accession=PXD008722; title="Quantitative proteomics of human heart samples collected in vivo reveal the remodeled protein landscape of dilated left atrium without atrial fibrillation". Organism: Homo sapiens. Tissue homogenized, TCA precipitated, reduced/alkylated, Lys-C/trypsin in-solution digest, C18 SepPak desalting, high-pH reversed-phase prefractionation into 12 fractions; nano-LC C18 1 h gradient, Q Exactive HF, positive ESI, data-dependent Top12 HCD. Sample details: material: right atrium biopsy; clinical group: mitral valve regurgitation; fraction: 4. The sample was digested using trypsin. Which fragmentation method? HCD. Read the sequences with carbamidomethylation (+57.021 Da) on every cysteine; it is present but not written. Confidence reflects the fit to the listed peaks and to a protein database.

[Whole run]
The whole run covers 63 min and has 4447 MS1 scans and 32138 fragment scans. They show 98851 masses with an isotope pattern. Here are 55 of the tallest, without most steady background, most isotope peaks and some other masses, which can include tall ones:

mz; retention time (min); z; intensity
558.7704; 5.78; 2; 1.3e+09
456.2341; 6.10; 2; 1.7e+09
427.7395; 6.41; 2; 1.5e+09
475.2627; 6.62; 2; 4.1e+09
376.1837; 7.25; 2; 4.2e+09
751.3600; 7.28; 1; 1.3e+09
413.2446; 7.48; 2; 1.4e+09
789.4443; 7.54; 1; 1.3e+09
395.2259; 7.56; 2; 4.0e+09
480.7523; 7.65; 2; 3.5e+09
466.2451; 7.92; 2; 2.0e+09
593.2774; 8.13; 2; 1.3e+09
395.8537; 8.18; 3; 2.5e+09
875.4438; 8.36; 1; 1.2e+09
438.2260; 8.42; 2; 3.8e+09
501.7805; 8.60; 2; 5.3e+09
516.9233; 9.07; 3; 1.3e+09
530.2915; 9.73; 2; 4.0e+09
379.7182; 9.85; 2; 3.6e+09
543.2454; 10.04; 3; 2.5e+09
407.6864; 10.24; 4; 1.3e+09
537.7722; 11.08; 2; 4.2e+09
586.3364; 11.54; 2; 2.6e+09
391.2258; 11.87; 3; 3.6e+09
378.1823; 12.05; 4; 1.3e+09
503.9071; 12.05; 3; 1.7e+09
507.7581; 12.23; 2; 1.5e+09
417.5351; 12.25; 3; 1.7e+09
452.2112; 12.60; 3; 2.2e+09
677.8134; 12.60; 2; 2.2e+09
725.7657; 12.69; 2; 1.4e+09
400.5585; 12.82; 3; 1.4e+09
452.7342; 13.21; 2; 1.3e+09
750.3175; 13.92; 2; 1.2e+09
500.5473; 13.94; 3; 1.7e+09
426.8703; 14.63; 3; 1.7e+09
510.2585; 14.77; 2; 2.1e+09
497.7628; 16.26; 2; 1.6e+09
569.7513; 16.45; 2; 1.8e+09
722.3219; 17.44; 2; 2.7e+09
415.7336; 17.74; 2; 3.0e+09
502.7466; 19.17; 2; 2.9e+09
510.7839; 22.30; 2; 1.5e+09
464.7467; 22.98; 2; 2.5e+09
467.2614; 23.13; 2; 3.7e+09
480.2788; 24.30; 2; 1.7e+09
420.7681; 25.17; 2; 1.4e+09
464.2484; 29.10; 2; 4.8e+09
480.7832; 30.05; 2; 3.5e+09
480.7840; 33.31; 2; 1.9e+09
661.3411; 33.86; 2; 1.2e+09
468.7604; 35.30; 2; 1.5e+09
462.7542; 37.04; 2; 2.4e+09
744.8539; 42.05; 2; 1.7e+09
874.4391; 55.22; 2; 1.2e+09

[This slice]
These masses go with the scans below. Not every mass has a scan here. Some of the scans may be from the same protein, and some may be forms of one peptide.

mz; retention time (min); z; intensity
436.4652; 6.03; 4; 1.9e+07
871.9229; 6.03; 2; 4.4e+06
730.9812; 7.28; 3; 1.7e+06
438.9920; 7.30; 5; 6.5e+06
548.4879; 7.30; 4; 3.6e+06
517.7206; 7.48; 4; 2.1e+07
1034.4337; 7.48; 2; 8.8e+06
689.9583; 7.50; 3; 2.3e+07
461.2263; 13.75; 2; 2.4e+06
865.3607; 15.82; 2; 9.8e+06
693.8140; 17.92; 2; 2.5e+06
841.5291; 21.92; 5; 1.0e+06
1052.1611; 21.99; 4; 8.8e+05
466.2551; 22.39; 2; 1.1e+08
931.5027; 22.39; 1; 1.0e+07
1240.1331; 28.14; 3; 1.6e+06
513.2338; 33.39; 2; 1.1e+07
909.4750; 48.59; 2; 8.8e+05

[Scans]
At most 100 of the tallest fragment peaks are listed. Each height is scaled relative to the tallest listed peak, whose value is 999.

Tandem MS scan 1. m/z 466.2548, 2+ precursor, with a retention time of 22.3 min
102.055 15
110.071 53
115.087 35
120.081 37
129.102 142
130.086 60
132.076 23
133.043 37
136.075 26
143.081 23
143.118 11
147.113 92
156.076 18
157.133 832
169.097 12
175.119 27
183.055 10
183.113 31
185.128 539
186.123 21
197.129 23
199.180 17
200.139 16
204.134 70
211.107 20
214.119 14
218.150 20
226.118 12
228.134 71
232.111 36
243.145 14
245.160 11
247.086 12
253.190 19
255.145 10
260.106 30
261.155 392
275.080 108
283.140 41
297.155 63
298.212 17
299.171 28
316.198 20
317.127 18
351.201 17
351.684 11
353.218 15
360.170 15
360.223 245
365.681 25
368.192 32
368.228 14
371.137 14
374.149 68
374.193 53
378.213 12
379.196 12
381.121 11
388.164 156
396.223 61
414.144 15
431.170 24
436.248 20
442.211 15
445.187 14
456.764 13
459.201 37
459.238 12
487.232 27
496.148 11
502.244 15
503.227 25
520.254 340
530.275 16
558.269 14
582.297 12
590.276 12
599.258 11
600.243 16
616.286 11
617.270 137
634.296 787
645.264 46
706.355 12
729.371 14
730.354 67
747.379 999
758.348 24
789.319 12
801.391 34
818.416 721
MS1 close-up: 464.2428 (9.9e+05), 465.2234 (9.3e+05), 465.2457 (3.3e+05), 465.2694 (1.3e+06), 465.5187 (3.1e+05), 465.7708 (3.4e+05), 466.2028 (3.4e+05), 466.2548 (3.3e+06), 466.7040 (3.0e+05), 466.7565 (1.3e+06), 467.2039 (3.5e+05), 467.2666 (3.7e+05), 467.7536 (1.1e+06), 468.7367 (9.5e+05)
Fragment ions:
147.113 y1+
204.134 y2+
261.155 y3+
360.223 y4+
520.254 y5+
634.296 y6+
747.379 y7+
374.193 y7++
818.416 y8+
185.128 b2+
298.212 b3+
129.102 y1-H2O+
130.086 y1-NH3+
186.123 y2-H2O+
243.145 y3-H2O+
503.227 y5-NH3+
617.270 y6-NH3+
730.354 y7-NH3+
365.681 y7-NH3++
801.391 y8-NH3+
157.133 a2+
200.139 internal-LN-CO
214.119 internal-VGG
228.134 internal-LN
232.111 internal-CV-CO
247.086 internal-NC-CO
260.106 internal-CV
275.080 internal-NC
299.171 internal-ALN
317.127 internal-CVG
374.149 internal-NCV
388.164 internal-LNC
431.170 internal-NCVG
459.201 internal-ALNC
487.232 internal-LNCV
133.043 immonium C(cam)
Sequences that fit:
* LALNCVGGK | 99%
Protein: Enoyl-[acyl-carrier-protein] reductase, mitochondrial (MECR, Q9BV79)

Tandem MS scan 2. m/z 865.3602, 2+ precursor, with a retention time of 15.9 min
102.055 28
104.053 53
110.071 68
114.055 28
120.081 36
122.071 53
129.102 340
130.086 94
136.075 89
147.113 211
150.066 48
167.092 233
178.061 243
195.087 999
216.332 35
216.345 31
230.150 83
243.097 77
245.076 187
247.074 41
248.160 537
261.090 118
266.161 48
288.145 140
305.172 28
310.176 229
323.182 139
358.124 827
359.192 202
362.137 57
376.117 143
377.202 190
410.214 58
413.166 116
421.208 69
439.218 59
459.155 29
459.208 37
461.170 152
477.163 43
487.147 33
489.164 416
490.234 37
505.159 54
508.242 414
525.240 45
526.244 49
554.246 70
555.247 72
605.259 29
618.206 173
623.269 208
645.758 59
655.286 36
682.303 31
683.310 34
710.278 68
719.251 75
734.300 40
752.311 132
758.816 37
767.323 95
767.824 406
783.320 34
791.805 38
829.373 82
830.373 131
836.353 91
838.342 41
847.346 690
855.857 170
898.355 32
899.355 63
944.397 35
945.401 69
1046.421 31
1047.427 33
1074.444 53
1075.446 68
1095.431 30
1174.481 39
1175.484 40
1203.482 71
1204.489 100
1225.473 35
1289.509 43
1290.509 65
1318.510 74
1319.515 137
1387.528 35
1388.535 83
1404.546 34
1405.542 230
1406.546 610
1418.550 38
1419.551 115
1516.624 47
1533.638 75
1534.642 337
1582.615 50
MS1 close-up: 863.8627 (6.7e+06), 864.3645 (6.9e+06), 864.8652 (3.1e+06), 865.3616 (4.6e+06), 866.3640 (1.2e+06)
Fragment ions:
147.113 y1+
310.176 y2+
439.218 y3+
554.246 y4+
830.373 y6+
945.401 y7+
1074.444 y8+
1203.482 y9+
1318.510 y10+
1405.542 y11+
1533.638 y12+
767.323 y12++
195.087 b2+
323.182 b3+
410.214 b4+
525.240 b5+
783.320 b7+
898.355 b8+
1174.481 b10+
1289.509 b11+
1418.550 b12+
129.102 y1-H2O+
130.086 y1-NH3+
421.208 y3-H2O+
1387.528 y11-H2O+
1388.535 y11-NH3+
1516.624 y12-NH3+
758.816 y12-NH3++
305.172 b3-H2O+
167.092 a2+
855.857 p-NH3++
102.055 immonium E
110.071 immonium H
120.081 immonium F
136.075 immonium Y
526.244 b5+ isotope
555.247 y4+ isotope
767.824 y12++ isotope
899.355 b8+ isotope
1075.446 y8+ isotope
1175.484 b10+ isotope
1204.489 y9+ isotope
1290.509 b11+ isotope
1319.515 y10+ isotope
1406.546 y11+ isotope
1419.551 b12+ isotope
1534.642 y12+ isotope
Sequences that fit:
* GHKSDEEDFQ[+0.9840]DEYK selected as M+2 | 90%
Protein: Sarcoplasmic reticulum histidine-rich calcium-binding protein (HRC, P23327)

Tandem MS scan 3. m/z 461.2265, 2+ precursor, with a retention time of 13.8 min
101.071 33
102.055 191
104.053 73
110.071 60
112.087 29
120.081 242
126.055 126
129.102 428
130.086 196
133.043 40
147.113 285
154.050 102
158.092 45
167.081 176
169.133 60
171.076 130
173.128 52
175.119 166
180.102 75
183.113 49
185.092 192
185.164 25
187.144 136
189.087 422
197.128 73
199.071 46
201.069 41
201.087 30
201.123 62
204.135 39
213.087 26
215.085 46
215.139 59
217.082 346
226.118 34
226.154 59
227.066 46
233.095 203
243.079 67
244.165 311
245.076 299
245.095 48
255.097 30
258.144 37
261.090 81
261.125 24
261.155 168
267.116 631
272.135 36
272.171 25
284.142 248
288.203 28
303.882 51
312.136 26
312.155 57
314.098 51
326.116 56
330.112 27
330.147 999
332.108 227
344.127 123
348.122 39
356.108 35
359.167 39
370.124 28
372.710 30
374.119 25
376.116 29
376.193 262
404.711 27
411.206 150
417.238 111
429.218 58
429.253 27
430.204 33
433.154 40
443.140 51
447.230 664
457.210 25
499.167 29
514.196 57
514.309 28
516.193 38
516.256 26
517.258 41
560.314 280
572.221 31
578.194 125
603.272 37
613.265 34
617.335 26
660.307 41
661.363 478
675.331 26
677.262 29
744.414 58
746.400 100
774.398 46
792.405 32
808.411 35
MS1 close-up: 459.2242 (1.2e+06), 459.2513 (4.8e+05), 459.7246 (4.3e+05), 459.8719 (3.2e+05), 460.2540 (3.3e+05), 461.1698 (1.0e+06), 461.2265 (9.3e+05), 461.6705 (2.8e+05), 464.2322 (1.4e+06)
Fragment ions:
175.119 y1+
376.193 y3+
447.230 y4+
560.314 y5+
661.363 y6+
792.405 y7+
261.090 b2+
158.092 y1-NH3+
272.135 y2-NH3+
359.167 y3-NH3+
429.218 y4-H2O+
430.204 y4-NH3+
774.398 y7-H2O+
243.079 b2-H2O+
344.127 b3-H2O+
457.210 b4-H2O+
102.055 a1+
233.095 a2+
104.053 immonium M
112.087 immonium R-NH3
Sequences that fit:
* EMTLASNR | 99%
Protein: Vacuolar protein sorting-associated protein 37B (VPS37B, Q9H9H4)

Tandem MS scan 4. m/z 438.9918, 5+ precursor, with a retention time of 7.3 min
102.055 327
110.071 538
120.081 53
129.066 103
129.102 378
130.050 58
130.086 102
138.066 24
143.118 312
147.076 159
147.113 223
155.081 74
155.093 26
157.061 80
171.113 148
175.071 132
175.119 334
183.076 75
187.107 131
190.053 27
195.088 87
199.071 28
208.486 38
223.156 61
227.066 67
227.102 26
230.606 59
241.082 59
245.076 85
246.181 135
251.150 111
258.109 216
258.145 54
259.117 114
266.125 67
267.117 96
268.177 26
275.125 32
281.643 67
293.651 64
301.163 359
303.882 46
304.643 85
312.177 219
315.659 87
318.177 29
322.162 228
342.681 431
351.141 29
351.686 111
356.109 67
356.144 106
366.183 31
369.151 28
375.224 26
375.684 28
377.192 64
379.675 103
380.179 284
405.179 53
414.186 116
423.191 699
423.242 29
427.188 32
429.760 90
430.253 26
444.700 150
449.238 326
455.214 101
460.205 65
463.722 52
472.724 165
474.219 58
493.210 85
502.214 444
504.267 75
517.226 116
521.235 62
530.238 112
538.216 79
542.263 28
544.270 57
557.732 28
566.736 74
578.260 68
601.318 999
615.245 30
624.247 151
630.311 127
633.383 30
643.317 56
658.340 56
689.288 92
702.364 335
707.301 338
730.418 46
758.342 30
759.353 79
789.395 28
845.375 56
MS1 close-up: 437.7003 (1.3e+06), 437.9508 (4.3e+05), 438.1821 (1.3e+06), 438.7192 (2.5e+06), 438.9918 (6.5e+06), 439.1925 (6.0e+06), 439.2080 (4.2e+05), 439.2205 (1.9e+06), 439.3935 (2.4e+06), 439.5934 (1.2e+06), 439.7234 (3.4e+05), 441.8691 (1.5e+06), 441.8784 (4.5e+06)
Fragment ions:
175.119 y1+
312.177 y2+
449.238 y3+
293.651 y4++
643.317 y5+
322.162 y5++
758.342 y6+
379.675 y6++
845.375 y7+
423.191 y7++
472.724 y8++
530.238 y9++
266.125 b2+
460.205 b4+
230.606 b4++
517.226 b5+
259.117 b5++
630.311 b6+
315.659 b6++
759.353 b7+
380.179 b7++
444.700 b8++
502.214 b9++
566.736 b10++
624.247 b11++
414.186 y7-H2O++
463.722 y8-H2O++
521.235 y9-H2O++
493.210 b9-H2O++
557.732 b10-H2O++
615.245 b11-H2O++
102.055 immonium E
110.071 immonium H
Sequences that fit:
* HQGHGIEEDEDVSDGHHHR | 99%
Protein: Sarcoplasmic reticulum histidine-rich calcium-binding protein (HRC, P23327)

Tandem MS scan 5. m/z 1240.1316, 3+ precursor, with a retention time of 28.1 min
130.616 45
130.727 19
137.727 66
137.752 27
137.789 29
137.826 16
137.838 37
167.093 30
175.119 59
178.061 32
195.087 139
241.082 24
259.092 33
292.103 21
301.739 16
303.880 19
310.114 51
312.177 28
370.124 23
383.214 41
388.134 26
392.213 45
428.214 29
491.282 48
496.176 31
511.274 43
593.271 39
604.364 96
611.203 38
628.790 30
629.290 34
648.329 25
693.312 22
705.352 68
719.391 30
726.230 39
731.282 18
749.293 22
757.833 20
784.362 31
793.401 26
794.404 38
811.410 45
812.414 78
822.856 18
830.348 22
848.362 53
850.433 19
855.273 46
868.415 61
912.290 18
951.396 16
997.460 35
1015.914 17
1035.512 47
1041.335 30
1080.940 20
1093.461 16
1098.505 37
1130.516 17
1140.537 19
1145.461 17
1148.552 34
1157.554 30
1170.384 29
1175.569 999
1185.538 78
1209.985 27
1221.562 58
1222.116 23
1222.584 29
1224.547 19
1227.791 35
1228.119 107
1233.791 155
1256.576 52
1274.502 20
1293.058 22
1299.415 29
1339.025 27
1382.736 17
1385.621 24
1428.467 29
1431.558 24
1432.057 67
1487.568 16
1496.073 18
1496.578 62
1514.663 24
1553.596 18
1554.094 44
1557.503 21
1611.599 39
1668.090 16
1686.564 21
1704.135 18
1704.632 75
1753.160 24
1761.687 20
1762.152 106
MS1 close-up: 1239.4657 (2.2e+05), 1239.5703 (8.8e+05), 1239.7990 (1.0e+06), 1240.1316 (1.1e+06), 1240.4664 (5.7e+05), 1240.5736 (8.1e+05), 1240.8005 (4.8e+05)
Fragment ions:
175.119 y1+
312.177 y2+
383.214 y3+
511.274 y4+
648.329 y5+
705.352 y6+
868.415 y7+
997.460 y8+
1098.505 y9+
1185.538 y10+
593.271 y10++
1256.576 y11+
628.790 y11++
1385.621 y12+
693.312 y12++
1514.663 y13+
757.833 y13++
951.396 y16++
1015.914 y17++
1431.558 y24++
1496.073 y25++
1553.596 y26++
1704.135 y29++
195.087 b2+
310.114 b3+
496.176 b5+
611.203 b6+
726.230 b7+
855.273 b8+
912.290 b9+
1041.335 b10+
1170.384 b11+
1299.415 b12+
1428.467 b13+
1557.503 b14+
1686.564 b15+
1487.568 y25-NH3++
292.103 b3-H2O+
167.093 a2+
1233.791 p-NH3+++
370.124 internal-EEE-H2O
388.134 internal-EEE
629.290 y11++ isotope
1432.057 y24++ isotope
1496.578 y25++ isotope
1554.094 y26++ isotope
1704.632 y29++ isotope
Sequences that fit:
* GHDGEDDEGEEEEEEEEEEEEASTEYGHQAHR selected as M+2 | 99%
Protein: Sarcoplasmic reticulum histidine-rich calcium-binding protein (HRC, P23327)

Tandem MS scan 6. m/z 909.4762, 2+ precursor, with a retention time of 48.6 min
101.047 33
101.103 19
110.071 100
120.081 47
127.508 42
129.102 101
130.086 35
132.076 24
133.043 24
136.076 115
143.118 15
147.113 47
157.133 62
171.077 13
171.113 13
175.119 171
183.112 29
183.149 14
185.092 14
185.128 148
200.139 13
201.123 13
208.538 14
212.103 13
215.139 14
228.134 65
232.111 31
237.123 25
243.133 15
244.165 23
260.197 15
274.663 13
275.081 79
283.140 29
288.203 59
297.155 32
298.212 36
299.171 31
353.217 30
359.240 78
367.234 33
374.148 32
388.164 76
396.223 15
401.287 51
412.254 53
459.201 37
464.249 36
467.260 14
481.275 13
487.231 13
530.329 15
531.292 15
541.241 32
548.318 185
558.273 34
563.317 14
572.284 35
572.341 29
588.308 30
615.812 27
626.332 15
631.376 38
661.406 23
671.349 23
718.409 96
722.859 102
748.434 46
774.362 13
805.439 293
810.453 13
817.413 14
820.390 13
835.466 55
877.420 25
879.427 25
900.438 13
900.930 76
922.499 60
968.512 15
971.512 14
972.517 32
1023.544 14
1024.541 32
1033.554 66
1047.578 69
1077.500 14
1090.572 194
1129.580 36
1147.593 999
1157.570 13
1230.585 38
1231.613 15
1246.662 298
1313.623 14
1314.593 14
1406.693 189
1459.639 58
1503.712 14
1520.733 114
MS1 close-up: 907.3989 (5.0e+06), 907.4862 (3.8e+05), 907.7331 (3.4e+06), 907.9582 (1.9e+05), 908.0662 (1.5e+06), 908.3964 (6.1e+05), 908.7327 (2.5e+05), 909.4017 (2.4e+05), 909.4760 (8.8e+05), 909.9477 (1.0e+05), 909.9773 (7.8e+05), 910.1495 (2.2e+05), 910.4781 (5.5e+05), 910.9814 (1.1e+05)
Against scan 1, the neutral mass is about 886.44 Da heavier. The peaks in common include scan 1's b2+ and b3+. Shifted by that mass: that scan's y1+ to 1033.554 (y8+ here), y2+ to 1090.572 (y9+ here), y3+ to 1147.593 (y10+ here), y4+ to 1246.662 (y11+ here), y5+ to 1406.693 (y12+ here).
Fragment ions:
175.119 y1+
288.203 y2+
401.287 y3+
530.329 y4+
631.376 y5+
718.409 y6+
805.439 y7+
1033.554 y8+
1090.572 y9+
1147.593 y10+
1246.662 y11+
1406.693 y12+
1520.733 y13+
817.413 y14++
185.128 b2+
298.212 b3+
412.254 b4+
572.284 b5+
671.349 b6+
1129.580 y10-H2O+
1503.712 y13-NH3+
157.133 a2+
200.139 internal-LN-CO
215.139 internal-EL-CO
228.134 internal-LN
243.133 internal-EL
275.081 internal-NC
299.171 internal-ALN
374.148 internal-NCV
388.164 internal-LNC
459.201 internal-ALNC
487.231 internal-LNCV
133.043 immonium C(cam)
Sequences that fit:
* LALNCVGGK[+100.0160]SSTELLR | 90%
Protein: Enoyl-[acyl-carrier-protein] reductase, mitochondrial (MECR, Q9BV79)

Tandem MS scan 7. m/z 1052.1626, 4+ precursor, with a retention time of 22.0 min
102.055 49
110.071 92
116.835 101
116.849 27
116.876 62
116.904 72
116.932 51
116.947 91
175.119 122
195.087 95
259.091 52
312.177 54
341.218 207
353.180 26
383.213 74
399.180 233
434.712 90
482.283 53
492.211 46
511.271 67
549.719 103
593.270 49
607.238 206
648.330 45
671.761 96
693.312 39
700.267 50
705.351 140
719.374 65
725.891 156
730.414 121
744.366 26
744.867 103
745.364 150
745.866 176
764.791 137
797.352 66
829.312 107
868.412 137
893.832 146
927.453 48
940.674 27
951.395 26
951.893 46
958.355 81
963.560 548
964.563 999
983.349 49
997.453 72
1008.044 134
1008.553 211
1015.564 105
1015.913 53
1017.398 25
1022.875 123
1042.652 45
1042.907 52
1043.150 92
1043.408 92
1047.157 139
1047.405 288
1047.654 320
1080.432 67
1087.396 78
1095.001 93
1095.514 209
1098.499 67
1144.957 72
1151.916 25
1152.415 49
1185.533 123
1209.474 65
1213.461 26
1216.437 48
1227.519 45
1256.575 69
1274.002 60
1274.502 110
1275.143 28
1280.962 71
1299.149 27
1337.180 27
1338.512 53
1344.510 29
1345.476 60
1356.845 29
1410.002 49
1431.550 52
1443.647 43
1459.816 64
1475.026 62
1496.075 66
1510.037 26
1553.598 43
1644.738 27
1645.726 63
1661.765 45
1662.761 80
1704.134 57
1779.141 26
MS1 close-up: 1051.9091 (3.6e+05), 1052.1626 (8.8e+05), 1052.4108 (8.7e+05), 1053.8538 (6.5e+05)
Fragment ions:
175.119 y1+
312.177 y2+
383.213 y3+
511.271 y4+
648.330 y5+
705.351 y6+
353.180 y6++
868.412 y7+
434.712 y7++
997.453 y8+
1098.499 y9+
1185.533 y10+
593.270 y10++
1256.575 y11+
693.312 y12++
951.395 y16++
1015.913 y17++
1080.432 y18++
1144.957 y19++
1209.474 y20++
1274.002 y21++
1338.512 y22++
1431.550 y24++
1496.075 y25++
1553.598 y26++
1704.134 y29++
1337.180 y34+++
1017.398 y35++++
195.087 b2+
797.352 b7+
399.180 b7++
492.211 b9++
549.719 b10++
1213.461 b11+
607.238 b11++
671.761 b12++
700.267 b13++
764.791 b14++
829.312 b15++
893.832 b16++
958.355 b17++
1022.875 b18++
1087.396 b19++
1151.916 b20++
1216.437 b21++
1280.962 b22++
1345.476 b23++
1410.002 b24++
983.349 b25+++
1510.037 b26++
1047.157 p-H2O++++
1047.405 p-NH3++++
259.091 internal-EE
102.055 immonium E
110.071 immonium H
951.893 y16++ isotope
1047.654 p-NH3++++ isotope
1152.415 b20++ isotope
1274.502 y21++ isotope
Sequences that fit:
* HGHRGHDGEDDEGEEEEEEEEEEEEASTEYGHQAHR selected as M+2 | 99%
Protein: Sarcoplasmic reticulum histidine-rich calcium-binding protein (HRC, P23327)

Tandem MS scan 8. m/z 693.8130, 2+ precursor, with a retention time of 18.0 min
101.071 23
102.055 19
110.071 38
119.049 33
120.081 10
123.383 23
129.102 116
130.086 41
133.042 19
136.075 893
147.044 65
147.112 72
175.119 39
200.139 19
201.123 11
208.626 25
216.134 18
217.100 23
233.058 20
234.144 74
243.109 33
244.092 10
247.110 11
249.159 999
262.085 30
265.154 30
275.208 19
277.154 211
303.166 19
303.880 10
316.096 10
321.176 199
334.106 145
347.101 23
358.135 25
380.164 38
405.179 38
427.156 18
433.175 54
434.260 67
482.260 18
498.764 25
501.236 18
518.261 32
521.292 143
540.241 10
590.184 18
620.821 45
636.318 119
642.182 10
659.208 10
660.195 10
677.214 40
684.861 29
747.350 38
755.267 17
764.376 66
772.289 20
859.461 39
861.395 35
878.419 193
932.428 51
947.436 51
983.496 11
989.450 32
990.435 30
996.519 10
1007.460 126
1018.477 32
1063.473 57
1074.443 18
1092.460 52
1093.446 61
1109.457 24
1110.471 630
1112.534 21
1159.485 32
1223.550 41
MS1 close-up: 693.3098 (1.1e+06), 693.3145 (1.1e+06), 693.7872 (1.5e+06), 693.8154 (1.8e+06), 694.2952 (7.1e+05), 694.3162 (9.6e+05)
Fragment ions: none made
Sequences that fit: none found

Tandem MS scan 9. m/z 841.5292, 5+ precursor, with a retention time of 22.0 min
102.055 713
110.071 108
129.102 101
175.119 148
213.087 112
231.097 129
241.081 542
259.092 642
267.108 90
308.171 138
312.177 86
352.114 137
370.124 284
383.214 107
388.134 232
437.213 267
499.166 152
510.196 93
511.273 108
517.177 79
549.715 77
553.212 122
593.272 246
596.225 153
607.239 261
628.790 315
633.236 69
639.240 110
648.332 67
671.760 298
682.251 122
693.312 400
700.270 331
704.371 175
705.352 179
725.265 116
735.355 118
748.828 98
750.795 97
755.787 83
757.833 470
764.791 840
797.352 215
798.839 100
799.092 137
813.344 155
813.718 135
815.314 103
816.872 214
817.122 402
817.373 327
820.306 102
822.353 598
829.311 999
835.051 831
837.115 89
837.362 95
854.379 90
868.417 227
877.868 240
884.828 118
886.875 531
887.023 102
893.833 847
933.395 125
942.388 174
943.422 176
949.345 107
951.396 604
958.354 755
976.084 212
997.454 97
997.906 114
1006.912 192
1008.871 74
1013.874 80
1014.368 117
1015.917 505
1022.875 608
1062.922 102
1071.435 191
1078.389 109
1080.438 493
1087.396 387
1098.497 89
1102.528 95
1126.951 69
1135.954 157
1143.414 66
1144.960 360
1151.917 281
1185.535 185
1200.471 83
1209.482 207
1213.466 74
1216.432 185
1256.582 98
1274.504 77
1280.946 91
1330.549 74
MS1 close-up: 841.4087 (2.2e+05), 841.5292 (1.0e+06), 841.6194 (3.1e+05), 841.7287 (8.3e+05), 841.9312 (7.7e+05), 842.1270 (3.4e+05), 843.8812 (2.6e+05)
Fragment ions:
175.119 y1+
312.177 y2+
383.214 y3+
511.273 y4+
648.332 y5+
705.352 y6+
868.417 y7+
997.454 y8+
1098.497 y9+
1185.535 y10+
593.272 y10++
1256.582 y11+
628.790 y11++
693.312 y12++
757.833 y13++
822.353 y14++
886.875 y15++
951.396 y16++
1015.917 y17++
1080.438 y18++
1144.960 y19++
1209.482 y20++
797.352 b7+
854.379 b8+
1213.466 b11+
607.239 b11++
671.760 b12++
700.270 b13++
764.791 b14++
510.196 b14+++
829.311 b15++
553.212 b15+++
893.833 b16++
596.225 b16+++
958.354 b17++
639.240 b17+++
1022.875 b18++
682.251 b18+++
1087.396 b19++
725.265 b19+++
1151.917 b20++
1216.432 b21++
748.828 y13-H2O++
813.344 y14-H2O++
877.868 y15-H2O++
942.388 y16-H2O++
1006.912 y17-H2O++
1071.435 y18-H2O++
1135.954 y19-H2O++
1200.471 y20-H2O++
755.787 b14-H2O++
820.306 b15-H2O++
884.828 b16-H2O++
949.345 b17-H2O++
1013.874 b18-H2O++
1014.368 b18-NH3++
1078.389 b19-H2O++
1143.414 b20-NH3++
213.087 internal-TE-H2O
231.097 internal-TE
241.081 internal-EE-H2O
259.092 internal-EE
370.124 internal-EEE-H2O
388.134 internal-EEE
517.177 internal-EEEE
102.055 immonium E
110.071 immonium H
Sequences that fit:
* HGHRGHDGEDDEGEEEEEEEEEEEEASTEYGHQAHR | 99%
Protein: Sarcoplasmic reticulum histidine-rich calcium-binding protein (HRC, P23327)

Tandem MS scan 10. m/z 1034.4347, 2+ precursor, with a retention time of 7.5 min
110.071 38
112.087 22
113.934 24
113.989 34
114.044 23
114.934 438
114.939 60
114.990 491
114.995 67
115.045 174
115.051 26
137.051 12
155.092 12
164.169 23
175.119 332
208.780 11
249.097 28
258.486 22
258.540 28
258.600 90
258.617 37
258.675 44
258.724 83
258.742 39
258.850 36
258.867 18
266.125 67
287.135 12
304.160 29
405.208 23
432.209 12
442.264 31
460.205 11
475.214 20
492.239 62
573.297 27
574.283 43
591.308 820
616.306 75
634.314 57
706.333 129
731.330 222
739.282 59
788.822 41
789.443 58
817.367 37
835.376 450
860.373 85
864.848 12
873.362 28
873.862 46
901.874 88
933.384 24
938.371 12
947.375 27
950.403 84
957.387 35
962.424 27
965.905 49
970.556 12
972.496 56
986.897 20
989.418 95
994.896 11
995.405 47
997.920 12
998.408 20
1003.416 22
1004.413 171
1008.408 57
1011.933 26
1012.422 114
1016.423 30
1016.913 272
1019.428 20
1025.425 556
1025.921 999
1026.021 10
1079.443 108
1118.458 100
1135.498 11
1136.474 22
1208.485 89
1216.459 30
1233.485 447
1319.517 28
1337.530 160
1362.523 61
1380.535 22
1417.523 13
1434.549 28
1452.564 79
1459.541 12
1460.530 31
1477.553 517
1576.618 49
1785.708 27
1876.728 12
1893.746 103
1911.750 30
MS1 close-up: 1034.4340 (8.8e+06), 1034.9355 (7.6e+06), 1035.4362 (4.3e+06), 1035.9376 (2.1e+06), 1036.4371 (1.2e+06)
Fragment ions:
175.119 y1+
304.160 y2+
405.208 y3+
492.239 y4+
591.308 y5+
706.333 y6+
835.376 y7+
950.403 y8+
1079.443 y9+
1208.485 y10+
1337.530 y11+
1452.564 y12+
873.362 y14++
901.874 y15++
965.905 y16++
266.125 b2+
460.205 b4+
616.306 b5+
731.330 b6+
860.373 b7+
989.418 b8+
1118.458 b9+
1233.485 b10+
1362.523 b11+
1477.553 b12+
739.282 b12++
1576.618 b13+
788.822 b13++
1893.746 b16+
947.375 b16++
287.135 y2-NH3+
475.214 y4-NH3+
573.297 y5-H2O+
574.283 y5-NH3+
817.367 y7-H2O+
933.384 y8-NH3+
1319.517 y11-H2O+
1434.549 y12-H2O+
864.848 y14-NH3++
1785.708 y15-NH3+
957.387 y16-NH3++
249.097 b2-NH3+
1216.459 b10-NH3+
1459.541 b12-H2O+
1460.530 b12-NH3+
1876.728 b16-NH3+
938.371 b16-H2O++
432.209 a4+
1025.425 p-H2O++
1025.921 p-NH3++
110.071 immonium H
112.087 immonium R-NH3
873.862 y14++ isotope
Sequences that fit:
* HQGHRDEEEDEDVSTER | 99%
Protein: Sarcoplasmic reticulum histidine-rich calcium-binding protein (HRC, P23327)

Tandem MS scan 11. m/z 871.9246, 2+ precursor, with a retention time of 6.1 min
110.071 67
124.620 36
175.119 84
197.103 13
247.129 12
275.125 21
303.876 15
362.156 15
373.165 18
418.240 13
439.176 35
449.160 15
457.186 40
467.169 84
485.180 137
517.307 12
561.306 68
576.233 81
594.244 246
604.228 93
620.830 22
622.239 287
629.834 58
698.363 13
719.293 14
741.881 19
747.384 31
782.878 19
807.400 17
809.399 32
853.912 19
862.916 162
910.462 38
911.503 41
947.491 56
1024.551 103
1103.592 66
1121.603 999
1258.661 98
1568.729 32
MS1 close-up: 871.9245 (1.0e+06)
Fragment ions:
175.119 y1+
418.240 y3+
517.307 y4+
911.503 y8+
1024.551 y9+
1121.603 y10+
561.306 y10++
1258.661 y11+
629.834 y11++
698.363 y12++
741.881 y13++
807.400 y14++
485.180 b4+
622.239 b5+
719.293 b6+
1568.729 b14+
1103.592 y10-H2O+
620.830 y11-H2O++
467.169 b4-H2O+
604.228 b5-H2O+
457.186 a4+
594.244 a5+
862.916 p-H2O++
247.129 internal-HH-CO
275.125 internal-HH
362.156 internal-SHH
110.071 immonium H
Sequences that fit:
* EMSHHPP[+15.9949]GHTVVKDR | 90%
Protein: Sarcoplasmic reticulum histidine-rich calcium-binding protein (HRC, P23327)

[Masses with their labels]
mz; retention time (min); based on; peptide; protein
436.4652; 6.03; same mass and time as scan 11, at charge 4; EMSHHPP[+15.9949]GHTVVKDR; HRC
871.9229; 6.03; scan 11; EMSHHPP[+15.9949]GHTVVKDR; HRC
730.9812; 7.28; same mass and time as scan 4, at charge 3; HQGHGIEEDEDVSDGHHHR; HRC
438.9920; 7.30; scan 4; HQGHGIEEDEDVSDGHHHR; HRC
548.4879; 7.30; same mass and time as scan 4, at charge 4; HQGHGIEEDEDVSDGHHHR; HRC
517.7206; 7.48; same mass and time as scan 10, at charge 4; HQGHRDEEEDEDVSTER; HRC
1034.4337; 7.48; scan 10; HQGHRDEEEDEDVSTER; HRC
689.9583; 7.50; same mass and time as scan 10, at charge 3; HQGHRDEEEDEDVSTER; HRC
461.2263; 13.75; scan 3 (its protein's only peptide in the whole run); EMTLASNR; VPS37B (rests on one peptide)
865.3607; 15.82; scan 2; GHKSDEEDFQ[+0.9840]DEYK selected as M+2; HRC
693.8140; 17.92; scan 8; not assigned; -
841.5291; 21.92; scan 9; HGHRGHDGEDDEGEEEEEEEEEEEEASTEYGHQAHR; HRC
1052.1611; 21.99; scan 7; HGHRGHDGEDDEGEEEEEEEEEEEEASTEYGHQAHR selected as M+2; HRC
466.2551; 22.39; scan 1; LALNCVGGK; MECR
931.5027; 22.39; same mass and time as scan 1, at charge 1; LALNCVGGK; MECR
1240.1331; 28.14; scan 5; GHDGEDDEGEEEEEEEEEEEEASTEYGHQAHR selected as M+2; HRC
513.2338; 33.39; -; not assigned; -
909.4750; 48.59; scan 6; LALNCVGGK[+100.0160]SSTELLR; MECR

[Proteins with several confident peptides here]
- Scans 1 and 6: 2 peptides of Enoyl-[acyl-carrier-protein] reductase, mitochondrial (MECR, Q9BV79). These scans cover residues 259-274 of its 373 residues.
- Scans 2, 4, 5, 7, 9, 10 and 11: 6 peptides of Sarcoplasmic reticulum histidine-rich calcium-binding protein (HRC, P23327). These scans cover residues 180-215, 273-291, 345-361, 398-411 and 460-474 of its 699 residues.